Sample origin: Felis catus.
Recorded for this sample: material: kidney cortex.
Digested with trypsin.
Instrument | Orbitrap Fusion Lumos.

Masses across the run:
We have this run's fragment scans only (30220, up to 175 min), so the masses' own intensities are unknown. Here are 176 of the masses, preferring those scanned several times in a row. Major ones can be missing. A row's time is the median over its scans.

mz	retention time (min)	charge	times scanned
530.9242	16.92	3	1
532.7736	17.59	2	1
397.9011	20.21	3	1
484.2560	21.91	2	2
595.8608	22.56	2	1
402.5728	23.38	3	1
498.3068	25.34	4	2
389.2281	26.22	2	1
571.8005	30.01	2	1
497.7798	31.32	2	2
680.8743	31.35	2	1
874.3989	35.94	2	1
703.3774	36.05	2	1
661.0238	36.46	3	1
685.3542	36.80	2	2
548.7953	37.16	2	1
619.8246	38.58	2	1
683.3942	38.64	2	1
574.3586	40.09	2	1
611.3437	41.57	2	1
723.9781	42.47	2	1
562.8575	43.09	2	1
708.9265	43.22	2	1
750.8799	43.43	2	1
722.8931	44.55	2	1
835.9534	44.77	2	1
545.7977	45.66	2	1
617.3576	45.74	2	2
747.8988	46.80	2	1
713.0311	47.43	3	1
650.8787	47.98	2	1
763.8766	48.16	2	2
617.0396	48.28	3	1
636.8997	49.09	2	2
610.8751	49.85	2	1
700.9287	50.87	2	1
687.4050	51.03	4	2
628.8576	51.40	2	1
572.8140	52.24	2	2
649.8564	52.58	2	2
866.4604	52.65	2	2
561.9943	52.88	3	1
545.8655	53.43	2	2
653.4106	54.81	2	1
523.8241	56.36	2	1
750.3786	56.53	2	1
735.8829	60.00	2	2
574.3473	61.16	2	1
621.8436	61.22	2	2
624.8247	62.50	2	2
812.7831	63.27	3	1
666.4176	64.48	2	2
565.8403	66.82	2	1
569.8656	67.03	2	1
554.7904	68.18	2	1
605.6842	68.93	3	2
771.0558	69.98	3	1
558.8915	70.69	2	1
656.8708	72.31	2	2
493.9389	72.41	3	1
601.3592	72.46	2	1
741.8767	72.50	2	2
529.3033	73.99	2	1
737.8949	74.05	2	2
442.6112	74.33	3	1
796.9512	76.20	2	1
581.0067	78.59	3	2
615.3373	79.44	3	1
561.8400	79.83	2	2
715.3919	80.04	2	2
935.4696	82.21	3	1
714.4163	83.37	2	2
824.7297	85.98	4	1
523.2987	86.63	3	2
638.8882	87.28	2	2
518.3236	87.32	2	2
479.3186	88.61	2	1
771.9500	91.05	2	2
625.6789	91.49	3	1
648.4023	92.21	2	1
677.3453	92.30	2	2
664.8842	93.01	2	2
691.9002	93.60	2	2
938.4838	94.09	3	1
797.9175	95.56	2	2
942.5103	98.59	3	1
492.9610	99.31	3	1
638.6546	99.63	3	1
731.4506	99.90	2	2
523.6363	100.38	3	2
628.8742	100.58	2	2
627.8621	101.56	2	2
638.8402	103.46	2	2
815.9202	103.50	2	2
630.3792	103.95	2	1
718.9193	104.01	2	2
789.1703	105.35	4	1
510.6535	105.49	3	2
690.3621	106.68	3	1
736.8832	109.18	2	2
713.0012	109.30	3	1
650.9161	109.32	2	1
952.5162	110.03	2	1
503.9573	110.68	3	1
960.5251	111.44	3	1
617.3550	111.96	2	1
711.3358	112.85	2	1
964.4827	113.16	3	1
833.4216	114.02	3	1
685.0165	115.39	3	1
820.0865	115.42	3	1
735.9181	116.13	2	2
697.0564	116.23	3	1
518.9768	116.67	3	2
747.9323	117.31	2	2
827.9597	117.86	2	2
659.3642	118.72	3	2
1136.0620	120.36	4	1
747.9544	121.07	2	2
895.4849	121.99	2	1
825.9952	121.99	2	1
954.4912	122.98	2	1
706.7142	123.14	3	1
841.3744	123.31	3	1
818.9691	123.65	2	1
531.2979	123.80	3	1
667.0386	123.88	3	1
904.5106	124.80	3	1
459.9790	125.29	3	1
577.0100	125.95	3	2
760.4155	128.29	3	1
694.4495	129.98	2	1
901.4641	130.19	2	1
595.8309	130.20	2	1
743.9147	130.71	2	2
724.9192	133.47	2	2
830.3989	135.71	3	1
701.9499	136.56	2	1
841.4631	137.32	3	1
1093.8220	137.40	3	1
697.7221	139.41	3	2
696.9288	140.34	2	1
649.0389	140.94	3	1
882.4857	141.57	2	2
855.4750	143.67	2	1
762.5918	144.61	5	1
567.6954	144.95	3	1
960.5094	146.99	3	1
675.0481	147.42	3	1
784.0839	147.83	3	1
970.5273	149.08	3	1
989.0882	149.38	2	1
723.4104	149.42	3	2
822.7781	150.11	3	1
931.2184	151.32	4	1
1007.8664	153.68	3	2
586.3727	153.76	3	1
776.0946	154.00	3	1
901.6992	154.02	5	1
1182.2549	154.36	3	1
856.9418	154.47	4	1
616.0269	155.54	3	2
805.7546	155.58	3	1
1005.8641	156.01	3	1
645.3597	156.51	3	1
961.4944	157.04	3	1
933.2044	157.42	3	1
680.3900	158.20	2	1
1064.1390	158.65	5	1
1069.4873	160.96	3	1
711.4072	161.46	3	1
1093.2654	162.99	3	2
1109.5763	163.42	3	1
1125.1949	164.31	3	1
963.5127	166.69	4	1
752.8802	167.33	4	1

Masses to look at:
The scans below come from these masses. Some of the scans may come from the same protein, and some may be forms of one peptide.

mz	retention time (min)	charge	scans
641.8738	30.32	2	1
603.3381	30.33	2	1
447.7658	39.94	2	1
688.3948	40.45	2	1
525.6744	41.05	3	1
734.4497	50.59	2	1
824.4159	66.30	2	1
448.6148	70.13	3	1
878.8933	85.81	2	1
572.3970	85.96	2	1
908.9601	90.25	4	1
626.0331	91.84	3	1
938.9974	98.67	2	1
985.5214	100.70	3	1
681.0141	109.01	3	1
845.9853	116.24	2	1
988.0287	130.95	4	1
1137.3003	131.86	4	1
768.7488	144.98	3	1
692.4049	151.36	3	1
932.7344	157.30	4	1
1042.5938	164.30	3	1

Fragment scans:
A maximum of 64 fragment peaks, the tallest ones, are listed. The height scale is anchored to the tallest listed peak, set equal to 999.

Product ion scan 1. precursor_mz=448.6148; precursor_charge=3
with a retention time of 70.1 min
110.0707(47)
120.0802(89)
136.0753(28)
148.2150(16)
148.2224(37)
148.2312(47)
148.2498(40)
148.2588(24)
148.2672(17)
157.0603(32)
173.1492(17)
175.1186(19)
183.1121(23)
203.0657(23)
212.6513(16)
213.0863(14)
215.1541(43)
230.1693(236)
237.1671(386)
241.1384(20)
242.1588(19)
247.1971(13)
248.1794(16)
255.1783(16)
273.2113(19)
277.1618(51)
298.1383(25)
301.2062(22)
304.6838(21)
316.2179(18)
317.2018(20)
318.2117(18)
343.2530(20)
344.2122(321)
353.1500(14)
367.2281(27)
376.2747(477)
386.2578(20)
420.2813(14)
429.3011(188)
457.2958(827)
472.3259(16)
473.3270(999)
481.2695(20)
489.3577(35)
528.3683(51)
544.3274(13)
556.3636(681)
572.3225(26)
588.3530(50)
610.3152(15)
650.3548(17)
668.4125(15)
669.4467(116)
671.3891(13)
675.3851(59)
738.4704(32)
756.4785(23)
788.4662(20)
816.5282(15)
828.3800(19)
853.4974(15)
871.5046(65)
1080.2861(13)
Peaks accounted for: 473.3270 (y_2) | 457.2958 (b_2) | 556.3636 (b_3) | 376.2747 (y_1) | 237.1671 (y_2++) | 344.2122 (b_1) | 230.1693 (whole tag) | 429.3011 (a_2) | 669.4467 (b_4) | 871.5046 (b_6) | 675.3851 (y_4) | 528.3683 (a_3) | 588.3530 (y_3) | 738.4704 (b_5-H2O) | 756.4785 (b_5) | 203.0657 (int SD) | 788.4662 (y_5) | 316.2179 (a_1) | 853.4974 (b_6-H2O) | 213.0863 (int DP)
Plausible peptides:
* [TMT6plex]-NIVLSDPK[TMT6plex] (almost certain)
Protein: Enoyl-CoA hydratase domain-containing protein 3, mitochondrial (ECHDC3, A0ABI7XWY7)

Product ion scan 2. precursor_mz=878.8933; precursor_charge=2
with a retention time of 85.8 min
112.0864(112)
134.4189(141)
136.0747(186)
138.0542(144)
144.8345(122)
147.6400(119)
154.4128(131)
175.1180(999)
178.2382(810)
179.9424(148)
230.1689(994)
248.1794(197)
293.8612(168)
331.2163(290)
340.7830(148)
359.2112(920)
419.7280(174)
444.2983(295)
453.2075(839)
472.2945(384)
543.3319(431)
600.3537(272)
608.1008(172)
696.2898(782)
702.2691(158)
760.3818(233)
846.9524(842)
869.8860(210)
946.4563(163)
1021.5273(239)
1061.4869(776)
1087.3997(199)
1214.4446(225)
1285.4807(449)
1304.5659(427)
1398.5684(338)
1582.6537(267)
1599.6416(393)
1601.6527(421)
Peaks accounted for: 175.1180 (y_1) | 230.1689 (whole tag) | 359.2112 (b_1) | 453.2075 (y_3) | 696.2898 (y_5) | 1061.4869 (b_7) | 1285.4807 (y_10) | 543.3319 (b_3) | 1304.5659 (b_9) | 472.2945 (b_2) | 1398.5684 (y_11) | 444.2983 (a_2) | 331.2163 (a_1) | 600.3537 (b_4) | 1582.6537 (b_11) | 760.3818 (b_5) | 1214.4446 (y_9) | 869.8860 (prec-H2O++) | 136.0747 (Imm-Y) | 946.4563 (b_6) | 112.0864 (Imm-R-NH3)
Plausible peptides:
* [TMT6plex]-ELAGC[Carbamidomethyl]WDQDYDR (almost certain)
Protein: Toll-like receptor 9 (TWF2, A0ABI8A3K9)

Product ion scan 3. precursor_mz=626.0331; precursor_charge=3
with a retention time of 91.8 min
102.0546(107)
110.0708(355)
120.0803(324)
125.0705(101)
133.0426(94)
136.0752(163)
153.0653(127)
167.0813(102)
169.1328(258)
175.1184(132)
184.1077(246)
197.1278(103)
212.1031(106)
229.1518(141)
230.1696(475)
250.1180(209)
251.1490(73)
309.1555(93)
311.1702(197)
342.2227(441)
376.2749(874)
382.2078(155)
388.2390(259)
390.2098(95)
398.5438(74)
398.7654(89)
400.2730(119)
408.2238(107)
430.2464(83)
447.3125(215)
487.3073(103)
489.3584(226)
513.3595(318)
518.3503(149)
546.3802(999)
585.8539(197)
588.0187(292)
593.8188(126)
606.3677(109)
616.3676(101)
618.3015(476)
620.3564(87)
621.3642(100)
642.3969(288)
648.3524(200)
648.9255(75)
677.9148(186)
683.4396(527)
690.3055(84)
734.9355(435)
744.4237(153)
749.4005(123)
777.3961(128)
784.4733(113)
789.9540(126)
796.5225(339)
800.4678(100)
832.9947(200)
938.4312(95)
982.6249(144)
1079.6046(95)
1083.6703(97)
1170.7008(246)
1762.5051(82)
Peaks accounted for: 546.3802 (y_3) | 376.2749 (y_1) | 683.4396 (y_4) | 230.1696 (whole tag) | 342.2227 (y_4++) | 734.9355 (y_12++) | 110.0708 (Imm-H) | 796.5225 (y_5) | 588.0187 (y_15+++) | 642.3969 (y_10++) | 169.1328 (int PV-CO) | 184.1077 (a_2) | 1170.7008 (y_9) | 489.3584 (y_2) | 832.9947 (y_14++) | 311.1702 (int PVN) | 585.8539 (y_9++) | 677.9148 (y_11++) | 382.2078 (int PVNA) | 982.6249 (y_7) | 784.4733 (y_13++) | 408.2238 (b_4) | 212.1031 (b_2) | 197.1278 (int PV) | 1083.6703 (y_8) | 390.2098 (b_4-H2O) | 309.1555 (b_3) | 398.7654 (y_5++) | 620.3564 (prec-NH3+++) | 251.1490 (int LH)
Plausible peptides:
* NPPVNAISTSVLHGIK[TMT6plex] (almost certain)
Protein: Peroxisomal bifunctional enzyme (EHHADH, A0ABI8A615)

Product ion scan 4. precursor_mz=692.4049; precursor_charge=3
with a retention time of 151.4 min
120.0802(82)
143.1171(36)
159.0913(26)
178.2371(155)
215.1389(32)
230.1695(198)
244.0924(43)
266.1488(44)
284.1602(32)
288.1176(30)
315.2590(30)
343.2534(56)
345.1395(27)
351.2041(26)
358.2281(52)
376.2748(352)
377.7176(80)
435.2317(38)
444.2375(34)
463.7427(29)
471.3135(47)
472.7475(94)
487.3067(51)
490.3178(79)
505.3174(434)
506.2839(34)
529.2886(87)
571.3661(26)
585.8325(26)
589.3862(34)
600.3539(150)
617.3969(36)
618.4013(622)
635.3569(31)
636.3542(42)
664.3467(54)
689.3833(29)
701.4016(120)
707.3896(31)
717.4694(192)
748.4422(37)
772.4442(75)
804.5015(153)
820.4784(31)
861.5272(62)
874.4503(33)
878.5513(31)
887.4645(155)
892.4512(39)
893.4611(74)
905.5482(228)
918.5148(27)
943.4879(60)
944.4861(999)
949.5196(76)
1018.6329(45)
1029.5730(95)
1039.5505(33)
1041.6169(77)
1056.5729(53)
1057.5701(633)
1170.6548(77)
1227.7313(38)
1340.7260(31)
Peaks accounted for: 944.4861 (b_7) | 1057.5701 (b_8) | 618.4013 (y_3) | 505.3174 (y_2) | 376.2748 (y_1) | 905.5482 (y_6) | 230.1695 (whole tag) | 717.4694 (y_4) | 887.4645 (b_6) | 804.5015 (y_5) | 600.3539 (b_3) | 701.4016 (b_4) | 1029.5730 (a_8) | 1170.6548 (b_9) | 772.4442 (b_5) | 358.2281 (b_1) | 487.3067 (y_2-H2O) | 471.3135 (b_2) | 1018.6329 (y_7) | 244.0924 (int ADG) | 1039.5505 (b_8-H2O) | 215.1389 (int IT) | 1340.7260 (b_11-H2O) | 288.1176 (int TAD) | 345.1395 (int TADG)
Plausible peptides:
* [TMT6plex]-QLETADGIITSVLEK[TMT6plex] (almost certain)
Protein: Peroxisomal bifunctional enzyme (EHHADH, A0ABI8A615)

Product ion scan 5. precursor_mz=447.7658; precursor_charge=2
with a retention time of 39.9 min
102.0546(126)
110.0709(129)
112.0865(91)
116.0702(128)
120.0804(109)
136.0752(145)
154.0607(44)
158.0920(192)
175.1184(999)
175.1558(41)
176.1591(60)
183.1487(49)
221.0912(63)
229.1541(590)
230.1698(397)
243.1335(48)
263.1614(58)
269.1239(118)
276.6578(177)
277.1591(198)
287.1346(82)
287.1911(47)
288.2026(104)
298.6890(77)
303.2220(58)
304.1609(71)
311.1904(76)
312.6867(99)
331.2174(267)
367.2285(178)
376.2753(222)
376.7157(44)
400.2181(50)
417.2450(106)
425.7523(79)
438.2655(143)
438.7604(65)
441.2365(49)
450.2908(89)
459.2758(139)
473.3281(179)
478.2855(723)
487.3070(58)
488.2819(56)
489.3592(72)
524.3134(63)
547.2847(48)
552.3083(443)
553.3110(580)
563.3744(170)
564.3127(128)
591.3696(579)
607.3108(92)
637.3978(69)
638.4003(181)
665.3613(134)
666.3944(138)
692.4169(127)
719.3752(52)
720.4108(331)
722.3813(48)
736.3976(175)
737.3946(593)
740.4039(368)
Peaks accounted for: -
Plausible peptides: no peptide assigned

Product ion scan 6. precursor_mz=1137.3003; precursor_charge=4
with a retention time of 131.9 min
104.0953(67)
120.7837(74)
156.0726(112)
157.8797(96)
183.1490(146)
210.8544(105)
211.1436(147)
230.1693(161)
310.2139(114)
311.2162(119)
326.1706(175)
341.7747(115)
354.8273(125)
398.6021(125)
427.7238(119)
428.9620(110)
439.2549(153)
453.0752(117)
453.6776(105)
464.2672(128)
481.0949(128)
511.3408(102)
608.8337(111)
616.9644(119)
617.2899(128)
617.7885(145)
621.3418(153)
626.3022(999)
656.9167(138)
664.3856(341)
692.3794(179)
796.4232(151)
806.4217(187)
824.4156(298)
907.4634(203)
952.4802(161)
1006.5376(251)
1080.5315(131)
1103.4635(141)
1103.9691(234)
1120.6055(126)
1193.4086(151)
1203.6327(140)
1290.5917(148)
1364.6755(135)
Peaks accounted for: -
Plausible peptides: none found

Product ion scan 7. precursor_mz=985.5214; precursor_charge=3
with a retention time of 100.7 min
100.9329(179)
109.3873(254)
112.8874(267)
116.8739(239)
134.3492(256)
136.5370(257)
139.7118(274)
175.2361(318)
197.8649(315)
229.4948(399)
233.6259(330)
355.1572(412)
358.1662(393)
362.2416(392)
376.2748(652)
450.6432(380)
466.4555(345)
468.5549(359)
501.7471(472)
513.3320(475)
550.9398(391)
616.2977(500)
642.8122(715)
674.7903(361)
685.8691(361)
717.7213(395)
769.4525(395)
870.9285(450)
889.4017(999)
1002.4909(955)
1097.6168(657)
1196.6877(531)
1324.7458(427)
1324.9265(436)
Peaks accounted for: 889.4017 (b_5) | 1002.4909 (b_6) | 1097.6168 (y_7) | 376.2748 (y_1) | 1196.6877 (y_8) | 513.3320 (y_2) | 1324.7458 (y_9) | 769.4525 (y_4)
Plausible peptides:
* [TMT6plex]-C[Carbamidomethyl]QNEQLQTAVTQQVSQIQQHK[TMT6plex] (highly likely)
Protein: General vesicular transport factor p115 (USO1, A0ABI7X9N0)

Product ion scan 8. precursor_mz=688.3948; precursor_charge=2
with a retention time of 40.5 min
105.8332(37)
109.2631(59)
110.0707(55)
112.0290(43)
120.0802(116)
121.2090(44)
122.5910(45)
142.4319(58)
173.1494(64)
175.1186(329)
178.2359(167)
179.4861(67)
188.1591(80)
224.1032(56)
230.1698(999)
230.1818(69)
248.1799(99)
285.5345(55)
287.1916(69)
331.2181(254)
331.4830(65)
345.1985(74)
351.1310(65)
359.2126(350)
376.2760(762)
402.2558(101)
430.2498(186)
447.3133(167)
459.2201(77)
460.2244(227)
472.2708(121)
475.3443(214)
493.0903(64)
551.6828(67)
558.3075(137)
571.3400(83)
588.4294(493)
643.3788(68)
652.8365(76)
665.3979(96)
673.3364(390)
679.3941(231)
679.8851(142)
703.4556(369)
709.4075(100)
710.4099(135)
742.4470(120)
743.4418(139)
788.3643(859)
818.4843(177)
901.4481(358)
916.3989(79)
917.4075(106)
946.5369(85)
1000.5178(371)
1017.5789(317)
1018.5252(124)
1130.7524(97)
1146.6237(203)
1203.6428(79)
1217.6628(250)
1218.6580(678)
Peaks accounted for: 230.1698 (whole tag) | 788.3643 (b_5) | 376.2760 (y_1) | 588.4294 (y_3) | 673.3364 (b_4) | 1000.5178 (b_7) | 703.4556 (y_4) | 901.4481 (b_6) | 359.2126 (b_1) | 1017.5789 (y_7) | 331.2181 (a_1) | 679.3941 (prec-H2O++) | 475.3443 (y_2) | 430.2498 (b_2) | 818.4843 (y_5) | 679.8851 (prec-NH3++) | 558.3075 (b_3) | 402.2558 (a_2) | 946.5369 (y_6)
Plausible peptides:
* [TMT6plex]-EAQDDLVK[TMT6plex] (almost certain)
Protein: FERM domain-containing protein (EZR, A0ABI7YAT5)

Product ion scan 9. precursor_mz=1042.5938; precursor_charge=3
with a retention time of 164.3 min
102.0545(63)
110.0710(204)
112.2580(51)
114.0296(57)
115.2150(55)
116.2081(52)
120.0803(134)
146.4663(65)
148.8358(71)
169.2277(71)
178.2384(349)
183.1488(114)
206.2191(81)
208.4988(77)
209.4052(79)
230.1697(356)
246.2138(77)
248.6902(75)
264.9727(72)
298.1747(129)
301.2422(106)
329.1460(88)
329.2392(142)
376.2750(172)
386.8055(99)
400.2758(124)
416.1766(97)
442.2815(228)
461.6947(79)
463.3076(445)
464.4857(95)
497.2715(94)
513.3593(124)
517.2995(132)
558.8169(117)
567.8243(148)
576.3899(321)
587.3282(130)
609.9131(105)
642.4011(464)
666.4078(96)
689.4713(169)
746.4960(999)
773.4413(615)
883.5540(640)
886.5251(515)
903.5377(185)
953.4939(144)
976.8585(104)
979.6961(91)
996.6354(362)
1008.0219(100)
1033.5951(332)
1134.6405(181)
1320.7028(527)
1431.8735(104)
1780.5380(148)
Peaks accounted for: 746.4960 (y_5) | 883.5540 (y_6) | 773.4413 (b_5) | 1320.7028 (b_10) | 886.5251 (b_6) | 642.4011 (b_4) | 463.3076 (y_2) | 996.6354 (y_7) | 230.1697 (whole tag) | 1033.5951 (b_7) | 576.3899 (y_3) | 442.2815 (y_6++) | 110.0710 (Imm-H) | 903.5377 (y_15++) | 1134.6405 (b_8) | 376.2750 (y_1) | 689.4713 (y_4) | 329.2392 (b_1) | 120.0803 (Imm-F) | 298.1747 (int PIS) | 513.3593 (b_3) | 400.2758 (b_2) | 301.2422 (a_1) | 416.1766 (int SAQE) | 497.2715 (int PISAQ) | 329.1460 (int AQE) | 102.0545 (Imm-E)
Plausible peptides:
* [TMT6plex]-VALEMLFTGEPISAQEALLHGLLSK[TMT6plex] (almost certain)
Protein: Enoyl-CoA hydratase domain-containing protein 3, mitochondrial (ECHDC3, A0ABI7XWY7)

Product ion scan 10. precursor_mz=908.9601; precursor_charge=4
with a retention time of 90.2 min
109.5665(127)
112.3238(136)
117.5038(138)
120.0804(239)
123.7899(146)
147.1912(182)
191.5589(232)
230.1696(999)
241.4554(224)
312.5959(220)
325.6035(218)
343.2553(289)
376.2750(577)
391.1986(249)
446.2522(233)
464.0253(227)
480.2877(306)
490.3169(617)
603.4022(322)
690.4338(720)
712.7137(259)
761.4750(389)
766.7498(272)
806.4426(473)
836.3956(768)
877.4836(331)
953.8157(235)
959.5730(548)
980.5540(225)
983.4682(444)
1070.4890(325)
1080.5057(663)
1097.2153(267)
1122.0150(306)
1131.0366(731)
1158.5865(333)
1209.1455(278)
Peaks accounted for: 230.1696 (whole tag) | 836.3956 (b_5) | 1131.0366 (b_16++) | 690.4338 (y_4) | 1080.5057 (b_15++) | 490.3169 (y_2) | 376.2750 (y_1) | 959.5730 (y_7) | 983.4682 (b_6) | 761.4750 (y_5) | 1070.4890 (b_7) | 603.4022 (y_3) | 480.2877 (y_7++) | 1122.0150 (b_16-H2O++) | 120.0804 (Imm-F) | 980.5540 (y_14++)
Plausible peptides:
* [TMT6plex]-FQDSEFSSSQGEDEK[TMT6plex]TPQTSPTASINK[TMT6plex] (highly likely)
Protein: Family with sequence similarity 169 member A (FAM169A, A0ABI7ZV73)

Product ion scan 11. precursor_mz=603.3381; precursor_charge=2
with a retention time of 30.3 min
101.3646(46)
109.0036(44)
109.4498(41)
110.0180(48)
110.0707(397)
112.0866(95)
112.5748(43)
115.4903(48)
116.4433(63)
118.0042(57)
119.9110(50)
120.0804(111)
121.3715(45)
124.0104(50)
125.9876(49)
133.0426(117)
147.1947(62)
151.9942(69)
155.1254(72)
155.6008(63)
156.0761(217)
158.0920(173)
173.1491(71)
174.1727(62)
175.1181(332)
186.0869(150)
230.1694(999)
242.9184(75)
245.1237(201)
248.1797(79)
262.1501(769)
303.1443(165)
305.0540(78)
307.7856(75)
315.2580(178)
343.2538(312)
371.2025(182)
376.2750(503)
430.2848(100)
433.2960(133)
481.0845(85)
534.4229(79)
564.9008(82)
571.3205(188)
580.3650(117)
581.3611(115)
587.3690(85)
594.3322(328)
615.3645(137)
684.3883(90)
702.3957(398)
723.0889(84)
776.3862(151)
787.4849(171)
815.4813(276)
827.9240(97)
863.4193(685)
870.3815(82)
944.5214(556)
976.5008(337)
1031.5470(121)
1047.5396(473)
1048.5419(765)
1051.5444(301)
Peaks accounted for: 230.1694 (whole tag) | 262.1501 (y_2) | 863.4193 (y_8) | 944.5214 (b_7) | 702.3957 (b_5) | 175.1181 (y_1) | 594.3322 (prec-H2O++) | 343.2538 (b_1) | 815.4813 (b_6) | 245.1237 (y_2-NH3) | 315.2580 (a_1) | 158.0920 (y_1-NH3) | 787.4849 (a_6) | 776.3862 (y_7) | 615.3645 (b_4) | 1031.5470 (b_8) | 430.2848 (b_2) | 112.0866 (Imm-R-NH3) | 684.3883 (b_5-H2O) | 587.3690 (a_4)
Plausible peptides:
* [TMT6plex]-ISGQSLESR (almost certain)
Protein: Peroxisomal bifunctional enzyme (EHHADH, A0ABI8A615)

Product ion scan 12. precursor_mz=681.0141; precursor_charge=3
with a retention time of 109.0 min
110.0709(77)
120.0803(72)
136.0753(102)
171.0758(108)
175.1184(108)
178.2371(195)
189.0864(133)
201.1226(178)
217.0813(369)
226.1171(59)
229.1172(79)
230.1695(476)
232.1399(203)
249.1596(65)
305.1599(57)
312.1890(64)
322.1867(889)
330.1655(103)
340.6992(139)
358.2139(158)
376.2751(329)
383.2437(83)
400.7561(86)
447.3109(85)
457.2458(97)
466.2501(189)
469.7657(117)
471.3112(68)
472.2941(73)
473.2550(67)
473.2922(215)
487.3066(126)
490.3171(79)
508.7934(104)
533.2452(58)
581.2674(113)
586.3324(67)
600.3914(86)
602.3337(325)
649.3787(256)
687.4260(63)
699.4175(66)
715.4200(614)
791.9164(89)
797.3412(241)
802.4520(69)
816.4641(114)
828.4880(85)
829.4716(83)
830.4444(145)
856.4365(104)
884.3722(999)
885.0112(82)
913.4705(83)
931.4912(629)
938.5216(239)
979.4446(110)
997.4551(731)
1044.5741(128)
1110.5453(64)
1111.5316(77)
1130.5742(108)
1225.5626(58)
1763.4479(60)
Peaks accounted for: 884.3722 (y_8) | 322.1867 (y_2) | 997.4551 (y_9) | 931.4912 (b_6) | 715.4200 (int DLEK[TMT6plex]) | 230.1695 (whole tag) | 217.0813 (b_2) | 602.3337 (int EK[TMT6plex]D) | 797.3412 (y_7) | 473.2922 (int K[TMT6plex]D) | 466.2501 (b_6++) | 201.1226 (int IS) | 189.0864 (a_2) | 1044.5741 (b_7) | 487.3066 (int EK[TMT6plex]) | 816.4641 (b_5) | 581.2674 (y_5) | 979.4446 (y_9-H2O) | 175.1184 (y_1) | 856.4365 (y_13++) | 330.1655 (b_3) | 457.2458 (b_6-H2O++) | 791.9164 (y_12++) | 600.3914 (int LEK[TMT6plex]) | 229.1172 (int DL) | 120.0803 (Imm-F) | 1110.5453 (y_10) | 1225.5626 (y_11) | 305.1599 (y_2-NH3)
Plausible peptides:
* TDLEK[TMT6plex]DIISDTSGDFR (almost certain)
Protein: Annexin (ANXA2, A0ABI8A2I2)

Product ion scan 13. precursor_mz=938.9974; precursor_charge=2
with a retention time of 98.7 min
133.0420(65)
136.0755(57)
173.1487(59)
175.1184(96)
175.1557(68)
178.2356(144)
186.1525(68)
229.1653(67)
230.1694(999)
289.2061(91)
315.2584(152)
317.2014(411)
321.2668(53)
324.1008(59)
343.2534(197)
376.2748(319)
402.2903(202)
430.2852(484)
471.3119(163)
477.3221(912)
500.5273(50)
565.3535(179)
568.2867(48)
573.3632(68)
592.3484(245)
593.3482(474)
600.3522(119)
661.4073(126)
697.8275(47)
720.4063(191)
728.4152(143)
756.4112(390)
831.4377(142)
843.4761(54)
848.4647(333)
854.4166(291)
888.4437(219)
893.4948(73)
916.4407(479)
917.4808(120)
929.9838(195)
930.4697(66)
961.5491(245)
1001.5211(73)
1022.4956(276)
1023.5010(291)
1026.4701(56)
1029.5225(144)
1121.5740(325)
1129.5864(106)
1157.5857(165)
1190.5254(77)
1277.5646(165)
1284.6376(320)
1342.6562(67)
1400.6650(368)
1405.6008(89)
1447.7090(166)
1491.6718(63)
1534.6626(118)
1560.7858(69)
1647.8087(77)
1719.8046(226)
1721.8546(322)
Peaks accounted for: 230.1694 (whole tag) | 477.3221 (y_2) | 430.2852 (b_2) | 916.4407 (b_5) | 593.3482 (b_3) | 317.2014 (b_1) | 756.4112 (b_4) | 1400.6650 (b_9) | 848.4647 (y_5) | 1121.5740 (y_7) | 1284.6376 (y_8) | 376.2748 (y_1) | 592.3484 (y_3) | 961.5491 (y_6) | 888.4437 (a_5) | 402.2903 (a_2) | 929.9838 (prec-H2O++) | 720.4063 (y_4) | 565.3535 (a_3) | 1447.7090 (y_9) | 1157.5857 (b_7) | 1029.5225 (b_6) | 728.4152 (a_4) | 831.4377 (y_5-NH3) | 1129.5864 (a_7) | 289.2061 (a_1) | 1560.7858 (y_10) | 133.0420 (Imm-C(cam)) | 324.1008 (int YC[Carbamidomethyl]) | 136.0755 (Imm-Y)
Plausible peptides:
* [TMT6plex]-SLYYC[Carbamidomethyl]IQQDTK[TMT6plex] (almost certain)
Protein: Annexin (ANXA2, A0ABI8A2I2)
Probably mixed in: [TMT6plex]-IQESYGDVYGIC[Carbamidomethyl]SR (2+), giving 175.1184 (y_1) | 471.3119 (b_2) | 600.3522 (b_3) | 854.4166 (y_7) | 1022.4956 (b_7) | 1026.4701 (y_9) | 1405.6008 (y_12)

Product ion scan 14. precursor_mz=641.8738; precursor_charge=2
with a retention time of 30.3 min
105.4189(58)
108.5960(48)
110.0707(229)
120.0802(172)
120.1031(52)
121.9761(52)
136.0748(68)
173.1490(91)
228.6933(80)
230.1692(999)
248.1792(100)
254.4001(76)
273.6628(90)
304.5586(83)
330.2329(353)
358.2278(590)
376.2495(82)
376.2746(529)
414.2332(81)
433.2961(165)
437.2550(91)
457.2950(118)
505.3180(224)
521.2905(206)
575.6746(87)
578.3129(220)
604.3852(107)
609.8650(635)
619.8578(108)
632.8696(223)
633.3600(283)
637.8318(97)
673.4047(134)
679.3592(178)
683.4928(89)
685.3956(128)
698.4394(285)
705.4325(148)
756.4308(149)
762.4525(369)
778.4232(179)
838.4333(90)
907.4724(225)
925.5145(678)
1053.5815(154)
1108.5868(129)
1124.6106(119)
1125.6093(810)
Peaks accounted for: 230.1692 (whole tag) | 925.5145 (y_6) | 358.2278 (b_1) | 376.2746 (y_1) | 762.4525 (y_5) | 330.2329 (a_1) | 633.3600 (prec-NH3++) | 907.4724 (b_6) | 505.3180 (y_2) | 632.8696 (prec-H2O++) | 578.3129 (b_3) | 521.2905 (b_2) | 778.4232 (b_5) | 679.3592 (b_4) | 705.4325 (y_4) | 604.3852 (y_3) | 136.0748 (Imm-Y)
Plausible peptides:
* [TMT6plex]-QYGTVEK[TMT6plex] (almost certain)
Protein: Protein kinase C and casein kinase substrate in neurons 2 (PACSIN2, A0ABI7Y6R8)

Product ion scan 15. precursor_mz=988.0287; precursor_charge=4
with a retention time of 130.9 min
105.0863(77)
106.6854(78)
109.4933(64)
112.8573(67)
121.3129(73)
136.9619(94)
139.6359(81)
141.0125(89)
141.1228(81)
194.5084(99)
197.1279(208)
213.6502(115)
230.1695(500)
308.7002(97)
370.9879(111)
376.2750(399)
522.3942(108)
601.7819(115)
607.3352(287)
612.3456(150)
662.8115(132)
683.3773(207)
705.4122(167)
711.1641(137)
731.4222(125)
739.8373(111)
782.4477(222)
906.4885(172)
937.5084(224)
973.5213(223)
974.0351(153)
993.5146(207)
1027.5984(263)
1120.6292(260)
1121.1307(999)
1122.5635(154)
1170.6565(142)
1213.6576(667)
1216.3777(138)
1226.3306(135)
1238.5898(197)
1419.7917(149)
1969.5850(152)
Peaks accounted for: -
Plausible peptides: none found

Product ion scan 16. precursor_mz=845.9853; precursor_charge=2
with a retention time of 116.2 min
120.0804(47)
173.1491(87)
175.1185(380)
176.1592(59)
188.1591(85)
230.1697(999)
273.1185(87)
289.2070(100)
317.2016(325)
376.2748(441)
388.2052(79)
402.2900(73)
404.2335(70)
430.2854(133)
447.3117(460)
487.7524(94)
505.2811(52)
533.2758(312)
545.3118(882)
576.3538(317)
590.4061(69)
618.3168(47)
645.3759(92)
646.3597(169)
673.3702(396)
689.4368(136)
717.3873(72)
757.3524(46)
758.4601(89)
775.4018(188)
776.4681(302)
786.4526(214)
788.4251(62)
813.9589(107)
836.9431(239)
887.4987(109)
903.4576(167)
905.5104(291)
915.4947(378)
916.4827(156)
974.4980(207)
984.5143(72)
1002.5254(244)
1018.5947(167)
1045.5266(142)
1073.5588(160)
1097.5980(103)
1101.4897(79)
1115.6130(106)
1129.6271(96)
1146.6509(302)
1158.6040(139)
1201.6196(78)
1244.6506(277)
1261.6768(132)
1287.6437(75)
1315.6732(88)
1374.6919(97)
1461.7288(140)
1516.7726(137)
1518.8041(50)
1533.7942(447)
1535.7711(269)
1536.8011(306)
Peaks accounted for: 230.1697 (whole tag) | 545.3118 (b_3) | 447.3117 (y_2) | 376.2748 (y_1) | 673.3702 (b_4) | 915.4947 (b_6) | 317.2016 (b_1) | 576.3538 (y_3) | 1146.6509 (y_8) | 776.4681 (y_5) | 905.5104 (y_6) | 1244.6506 (b_9) | 1002.5254 (b_7) | 786.4526 (b_5) | 1018.5947 (y_7) | 689.4368 (y_4) | 430.2854 (b_2) | 1261.6768 (y_9) | 887.4987 (y_6-H2O) | 1115.6130 (b_8) | 1097.5980 (b_8-H2O) | 289.2070 (a_1) | 1129.6271 (y_8-NH3) | 645.3759 (a_4) | 758.4601 (y_5-H2O) | 402.2900 (a_2) | 984.5143 (b_7-H2O)
Plausible peptides:
* [TMT6plex]-SLDQLESIEAK[TMT6plex] (almost certain)
Protein: Transporter (SLC6A19, A0ABI7VQ51)

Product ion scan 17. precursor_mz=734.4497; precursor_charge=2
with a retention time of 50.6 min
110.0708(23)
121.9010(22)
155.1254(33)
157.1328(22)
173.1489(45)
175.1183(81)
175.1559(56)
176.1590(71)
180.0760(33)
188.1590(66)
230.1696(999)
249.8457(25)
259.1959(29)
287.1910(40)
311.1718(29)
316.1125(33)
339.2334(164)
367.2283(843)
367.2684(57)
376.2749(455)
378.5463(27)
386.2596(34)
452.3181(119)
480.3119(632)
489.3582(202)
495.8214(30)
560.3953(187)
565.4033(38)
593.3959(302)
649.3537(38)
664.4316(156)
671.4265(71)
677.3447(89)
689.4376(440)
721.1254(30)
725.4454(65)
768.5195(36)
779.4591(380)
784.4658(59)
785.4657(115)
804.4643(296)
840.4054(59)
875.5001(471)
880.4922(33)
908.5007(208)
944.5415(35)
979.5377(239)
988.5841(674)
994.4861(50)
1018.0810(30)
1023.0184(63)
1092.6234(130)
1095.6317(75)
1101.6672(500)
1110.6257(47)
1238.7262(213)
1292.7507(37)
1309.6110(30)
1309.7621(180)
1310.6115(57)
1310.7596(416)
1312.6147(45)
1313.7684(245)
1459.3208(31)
Peaks accounted for: 230.1696 (whole tag) | 367.2283 (b_1) | 988.5841 (y_7) | 480.3119 (b_2) | 1101.6672 (y_8) | 875.5001 (y_6) | 376.2749 (y_1) | 689.4376 (y_4) | 779.4591 (b_5) | 593.3959 (b_3) | 804.4643 (y_5) | 979.5377 (b_7) | 908.5007 (b_6) | 489.3582 (y_2) | 560.3953 (y_3) | 339.2334 (a_1) | 664.4316 (b_4) | 1092.6234 (b_8) | 452.3181 (a_2) | 671.4265 (y_4-H2O) | 725.4454 (prec-H2O++) | 565.4033 (a_3) | 316.1125 (int ADE) | 110.0708 (Imm-H)
Plausible peptides:
* [TMT6plex]-HILADEALK[TMT6plex] (almost certain)
Protein: Peroxisomal bifunctional enzyme (EHHADH, A0ABI8A615)

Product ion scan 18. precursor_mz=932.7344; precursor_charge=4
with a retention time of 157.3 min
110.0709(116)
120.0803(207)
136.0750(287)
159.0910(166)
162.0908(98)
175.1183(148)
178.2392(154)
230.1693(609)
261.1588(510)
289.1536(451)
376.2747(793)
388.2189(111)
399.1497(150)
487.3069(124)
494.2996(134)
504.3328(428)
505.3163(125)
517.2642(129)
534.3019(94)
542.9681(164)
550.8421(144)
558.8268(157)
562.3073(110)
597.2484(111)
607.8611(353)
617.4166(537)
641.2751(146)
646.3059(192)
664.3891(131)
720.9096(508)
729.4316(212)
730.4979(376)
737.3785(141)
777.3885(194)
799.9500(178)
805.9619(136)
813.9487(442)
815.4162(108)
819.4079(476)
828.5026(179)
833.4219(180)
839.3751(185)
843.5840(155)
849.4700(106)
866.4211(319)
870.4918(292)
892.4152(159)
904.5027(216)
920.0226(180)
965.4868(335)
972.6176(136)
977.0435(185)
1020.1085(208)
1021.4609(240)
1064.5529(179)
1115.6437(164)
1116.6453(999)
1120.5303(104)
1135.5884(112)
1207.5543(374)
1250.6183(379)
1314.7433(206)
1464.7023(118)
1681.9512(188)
Peaks accounted for: -
Plausible peptides: no peptide assigned

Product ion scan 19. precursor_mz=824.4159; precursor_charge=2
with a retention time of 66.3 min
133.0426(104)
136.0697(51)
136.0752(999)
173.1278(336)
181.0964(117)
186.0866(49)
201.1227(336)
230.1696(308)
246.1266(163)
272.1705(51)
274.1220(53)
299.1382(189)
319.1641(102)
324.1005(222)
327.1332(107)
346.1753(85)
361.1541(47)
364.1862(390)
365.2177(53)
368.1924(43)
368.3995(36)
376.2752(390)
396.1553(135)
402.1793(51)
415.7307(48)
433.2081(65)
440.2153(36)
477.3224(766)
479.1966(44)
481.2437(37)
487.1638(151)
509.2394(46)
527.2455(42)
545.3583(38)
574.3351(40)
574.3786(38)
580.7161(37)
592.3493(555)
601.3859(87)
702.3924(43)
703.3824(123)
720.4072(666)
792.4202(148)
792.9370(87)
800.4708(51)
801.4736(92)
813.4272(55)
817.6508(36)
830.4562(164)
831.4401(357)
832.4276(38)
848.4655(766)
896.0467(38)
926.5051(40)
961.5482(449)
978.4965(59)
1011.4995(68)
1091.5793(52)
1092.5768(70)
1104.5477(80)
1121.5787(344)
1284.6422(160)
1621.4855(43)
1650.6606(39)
Against scan 13, this peptide measures about 229.16 Da lighter. Recurring here: scan 13's y_1, y_2, y_3, y_4, y_5, y_6, y_7 and y_8. Moved by the same mass: scan 13's b_2 to 201.1227, b_3 to 364.1862, b_4 to 527.2455.
Peaks accounted for: 136.0752 (Imm-Y) | 848.4655 (y_5) | 477.3224 (y_2) | 720.4072 (y_4) | 592.3493 (y_3) | 961.5482 (y_6) | 364.1862 (b_3) | 376.2752 (y_1) | 831.4401 (y_5-NH3) | 1121.5787 (y_7) | 173.1278 (a_2) | 201.1227 (b_2) | 230.1696 (whole tag) | 324.1005 (int YC[Carbamidomethyl]) | 299.1382 (int YY-CO) | 830.4562 (y_5-H2O) | 246.1266 (int C[Carbamidomethyl]I-CO) | 1284.6422 (y_8) | 487.1638 (int YYC[Carbamidomethyl]) | 703.3824 (y_4-NH3) | 327.1332 (int YY) | 133.0426 (Imm-C(cam)) | 346.1753 (b_3-H2O) | 1104.5477 (y_7-NH3) | 274.1220 (int C[Carbamidomethyl]I) | 402.1793 (int C[Carbamidomethyl]IQ) | 415.7307 (y_5-H2O++) | 509.2394 (b_4-H2O) | 702.3924 (y_4-H2O) | 527.2455 (b_4) | 574.3351 (y_3-H2O) | 440.2153 (int LYY)
Plausible peptides:
* SLYYC[Carbamidomethyl]IQQDTK[TMT6plex] (almost certain)
Protein: Annexin (ANXA2, A0ABI8A2I2)

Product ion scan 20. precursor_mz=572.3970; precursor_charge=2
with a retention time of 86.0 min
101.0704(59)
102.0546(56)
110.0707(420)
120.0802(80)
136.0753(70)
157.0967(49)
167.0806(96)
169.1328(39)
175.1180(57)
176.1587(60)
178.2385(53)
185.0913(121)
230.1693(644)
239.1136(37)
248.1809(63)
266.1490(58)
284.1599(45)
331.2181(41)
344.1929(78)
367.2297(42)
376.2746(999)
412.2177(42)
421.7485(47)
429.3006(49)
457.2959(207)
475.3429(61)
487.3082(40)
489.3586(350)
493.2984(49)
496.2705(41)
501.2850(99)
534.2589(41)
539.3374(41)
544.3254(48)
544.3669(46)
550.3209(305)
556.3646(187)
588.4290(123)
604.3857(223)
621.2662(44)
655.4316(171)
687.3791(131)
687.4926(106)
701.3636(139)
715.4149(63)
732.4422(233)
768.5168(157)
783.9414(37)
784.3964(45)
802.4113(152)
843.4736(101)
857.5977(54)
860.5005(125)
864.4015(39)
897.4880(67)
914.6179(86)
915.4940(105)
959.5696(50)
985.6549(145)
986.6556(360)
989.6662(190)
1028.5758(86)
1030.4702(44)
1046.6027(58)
Peaks accounted for: 376.2746 (y_1) | 230.1693 (whole tag) | 489.3586 (y_2) | 457.2959 (b_3) | 556.3646 (b_4) | 655.4316 (b_5) | 768.5168 (b_6) | 588.4290 (y_3) | 687.4926 (y_4) | 857.5977 (y_6) | 429.3006 (y_6++)
Plausible peptides:
* [TMT6plex]-GGLVVLK[TMT6plex] (highly likely)
Protein: Polypeptide N-acetylgalactosaminyltransferase (GALNT11, A0ABI7ZUJ1)

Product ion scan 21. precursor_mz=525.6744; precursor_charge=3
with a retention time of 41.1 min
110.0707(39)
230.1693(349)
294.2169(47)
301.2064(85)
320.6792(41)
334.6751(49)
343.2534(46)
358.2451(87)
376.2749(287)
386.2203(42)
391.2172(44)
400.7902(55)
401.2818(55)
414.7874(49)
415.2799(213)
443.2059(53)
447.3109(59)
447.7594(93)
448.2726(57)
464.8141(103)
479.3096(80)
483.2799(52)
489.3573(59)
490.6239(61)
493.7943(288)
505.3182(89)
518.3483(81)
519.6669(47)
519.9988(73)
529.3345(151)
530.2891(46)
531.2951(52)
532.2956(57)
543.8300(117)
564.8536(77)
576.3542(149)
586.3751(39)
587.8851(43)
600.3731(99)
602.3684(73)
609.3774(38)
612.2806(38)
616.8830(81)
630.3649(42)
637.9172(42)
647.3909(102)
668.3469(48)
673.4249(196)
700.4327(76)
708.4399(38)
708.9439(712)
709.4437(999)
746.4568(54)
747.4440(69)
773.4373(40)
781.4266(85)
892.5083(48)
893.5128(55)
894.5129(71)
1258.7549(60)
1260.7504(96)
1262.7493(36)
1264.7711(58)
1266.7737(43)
Peaks accounted for: 230.1693 (whole tag) | 376.2749 (y_1) | 415.2799 (b_3++) | 529.3345 (b_5++) | 464.8141 (b_4++) | 647.3909 (y_4) | 600.3731 (b_7++) | 616.8830 (y_7++) | 518.3483 (y_3) | 564.8536 (b_6++) | 519.9988 (prec-NH3+++) | 447.3109 (y_2) | 746.4568 (y_5) | 519.6669 (prec-H2O+++) | 343.2534 (b_1) | 630.3649 (y_4-NH3) | 586.3751 (int K[TMT6plex]EV)
Plausible peptides:
* [TMT6plex]-LK[TMT6plex]EVEAAK[TMT6plex] (almost certain)
Protein: Protein kinase C and casein kinase substrate in neurons 2 (PACSIN2, A0ABI7Y6R8)

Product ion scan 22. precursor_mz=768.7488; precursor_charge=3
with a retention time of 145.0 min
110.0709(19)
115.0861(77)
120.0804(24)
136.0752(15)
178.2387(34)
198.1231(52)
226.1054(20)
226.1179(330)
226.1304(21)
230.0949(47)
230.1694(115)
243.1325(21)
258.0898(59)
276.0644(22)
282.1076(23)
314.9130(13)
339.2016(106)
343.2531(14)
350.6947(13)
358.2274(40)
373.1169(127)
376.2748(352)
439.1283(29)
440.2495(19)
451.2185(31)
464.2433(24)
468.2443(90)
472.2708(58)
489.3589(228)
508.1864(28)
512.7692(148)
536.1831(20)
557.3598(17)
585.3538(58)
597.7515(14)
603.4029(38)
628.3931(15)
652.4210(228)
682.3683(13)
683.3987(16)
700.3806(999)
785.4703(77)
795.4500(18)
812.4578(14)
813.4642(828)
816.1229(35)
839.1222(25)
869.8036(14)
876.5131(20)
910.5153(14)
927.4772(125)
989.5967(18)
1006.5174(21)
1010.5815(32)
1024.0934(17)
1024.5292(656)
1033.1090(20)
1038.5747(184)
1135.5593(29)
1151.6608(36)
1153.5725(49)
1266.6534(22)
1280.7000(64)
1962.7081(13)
Peaks accounted for: 700.3806 (b_4) | 813.4642 (b_5) | 1024.5292 (y_6) | 376.2748 (y_1) | 226.1179 (int PQ) | 652.4210 (y_3) | 489.3589 (y_2) | 1038.5747 (b_7) | 512.7692 (y_6++) | 373.1169 (int PC[Carbamidomethyl]D) | 927.4772 (y_5) | 230.1694 (whole tag) | 339.2016 (int IPQ) | 468.2443 (int PQLE) | 785.4703 (a_5) | 1280.7000 (b_9) | 258.0898 (int PC[Carbamidomethyl]) | 472.2708 (b_2) | 585.3538 (b_3) | 198.1231 (int PQ-CO) | 1153.5725 (y_7) | 230.0949 (int PC[Carbamidomethyl]-CO) | 358.2274 (b_1) | 1151.6608 (b_8) | 1010.5815 (a_7) | 439.1283 (int C[Carbamidomethyl]DY) | 1135.5593 (y_7-H2O) | 464.2433 (y_5++) | 1266.6534 (y_8) | 276.0644 (int C[Carbamidomethyl]D) | 1006.5174 (y_6-H2O) | 243.1325 (int LE) | 536.1831 (int PC[Carbamidomethyl]DY) | 795.4500 (b_5-H2O) | 557.3598 (a_3) | 136.0752 (Imm-Y) | 910.5153 (b_6) | 682.3683 (b_4-H2O)
Plausible peptides:
* [TMT6plex]-QNLDIPQLEPC[Carbamidomethyl]DYLK[TMT6plex] (almost certain)
Protein: Peroxisomal bifunctional enzyme (EHHADH, A0ABI8A615)

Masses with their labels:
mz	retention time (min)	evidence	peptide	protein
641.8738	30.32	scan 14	[TMT6plex]-QYGTVEK[TMT6plex]	PACSIN2
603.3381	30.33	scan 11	[TMT6plex]-ISGQSLESR	EHHADH
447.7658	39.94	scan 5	unknown	-
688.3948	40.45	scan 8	[TMT6plex]-EAQDDLVK[TMT6plex]	EZR
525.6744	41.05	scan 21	[TMT6plex]-LK[TMT6plex]EVEAAK[TMT6plex]	PACSIN2
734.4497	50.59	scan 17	[TMT6plex]-HILADEALK[TMT6plex]	EHHADH
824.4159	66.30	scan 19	SLYYC[Carbamidomethyl]IQQDTK[TMT6plex]	ANXA2
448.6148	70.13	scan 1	[TMT6plex]-NIVLSDPK[TMT6plex]	ECHDC3
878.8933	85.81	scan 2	[TMT6plex]-ELAGC[Carbamidomethyl]WDQDYDR	TWF2
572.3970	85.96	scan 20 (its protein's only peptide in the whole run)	[TMT6plex]-GGLVVLK[TMT6plex]	GALNT11 (rests on one peptide)
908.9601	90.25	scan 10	[TMT6plex]-FQDSEFSSSQGEDEK[TMT6plex]TPQTSPTASINK[TMT6plex]	FAM169A
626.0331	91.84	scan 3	NPPVNAISTSVLHGIK[TMT6plex]	EHHADH
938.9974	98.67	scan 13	[TMT6plex]-SLYYC[Carbamidomethyl]IQQDTK[TMT6plex]	ANXA2
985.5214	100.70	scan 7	[TMT6plex]-C[Carbamidomethyl]QNEQLQTAVTQQVSQIQQHK[TMT6plex]	USO1
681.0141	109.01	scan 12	TDLEK[TMT6plex]DIISDTSGDFR	ANXA2
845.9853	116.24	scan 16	[TMT6plex]-SLDQLESIEAK[TMT6plex]	SLC6A19
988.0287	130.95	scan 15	unknown	-
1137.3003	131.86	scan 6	unknown	-
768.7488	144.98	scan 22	[TMT6plex]-QNLDIPQLEPC[Carbamidomethyl]DYLK[TMT6plex]	EHHADH
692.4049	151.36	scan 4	[TMT6plex]-QLETADGIITSVLEK[TMT6plex]	EHHADH
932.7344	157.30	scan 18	unknown	-
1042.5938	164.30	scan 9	[TMT6plex]-VALEMLFTGEPISAQEALLHGLLSK[TMT6plex]	ECHDC3

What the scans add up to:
- Scans 1 and 9: 2 peptides of Enoyl-CoA hydratase domain-containing protein 3, mitochondrial (ECHDC3, A0ABI7XWY7). These scans cover residues 49-56 and 189-213 of its 342 residues.
- Scans 3, 4, 11, 17 and 22: 5 peptides of Peroxisomal bifunctional enzyme (EHHADH, A0ABI8A615). These scans cover residues 101-116, 240-248, 271-279, 415-429 and 768-782 of its 806 residues.
- Scans 12, 13 and 19: 2 peptides of Annexin (ANXA2, A0ABI8A2I2). These scans cover residues 181-196 and 342-352 of its 367 residues.
- Scans 14 and 21: 2 peptides of Protein kinase C and casein kinase substrate in neurons 2 (PACSIN2, A0ABI7Y6R8). These scans cover residues 130-136 and 204-211 of its 541 residues.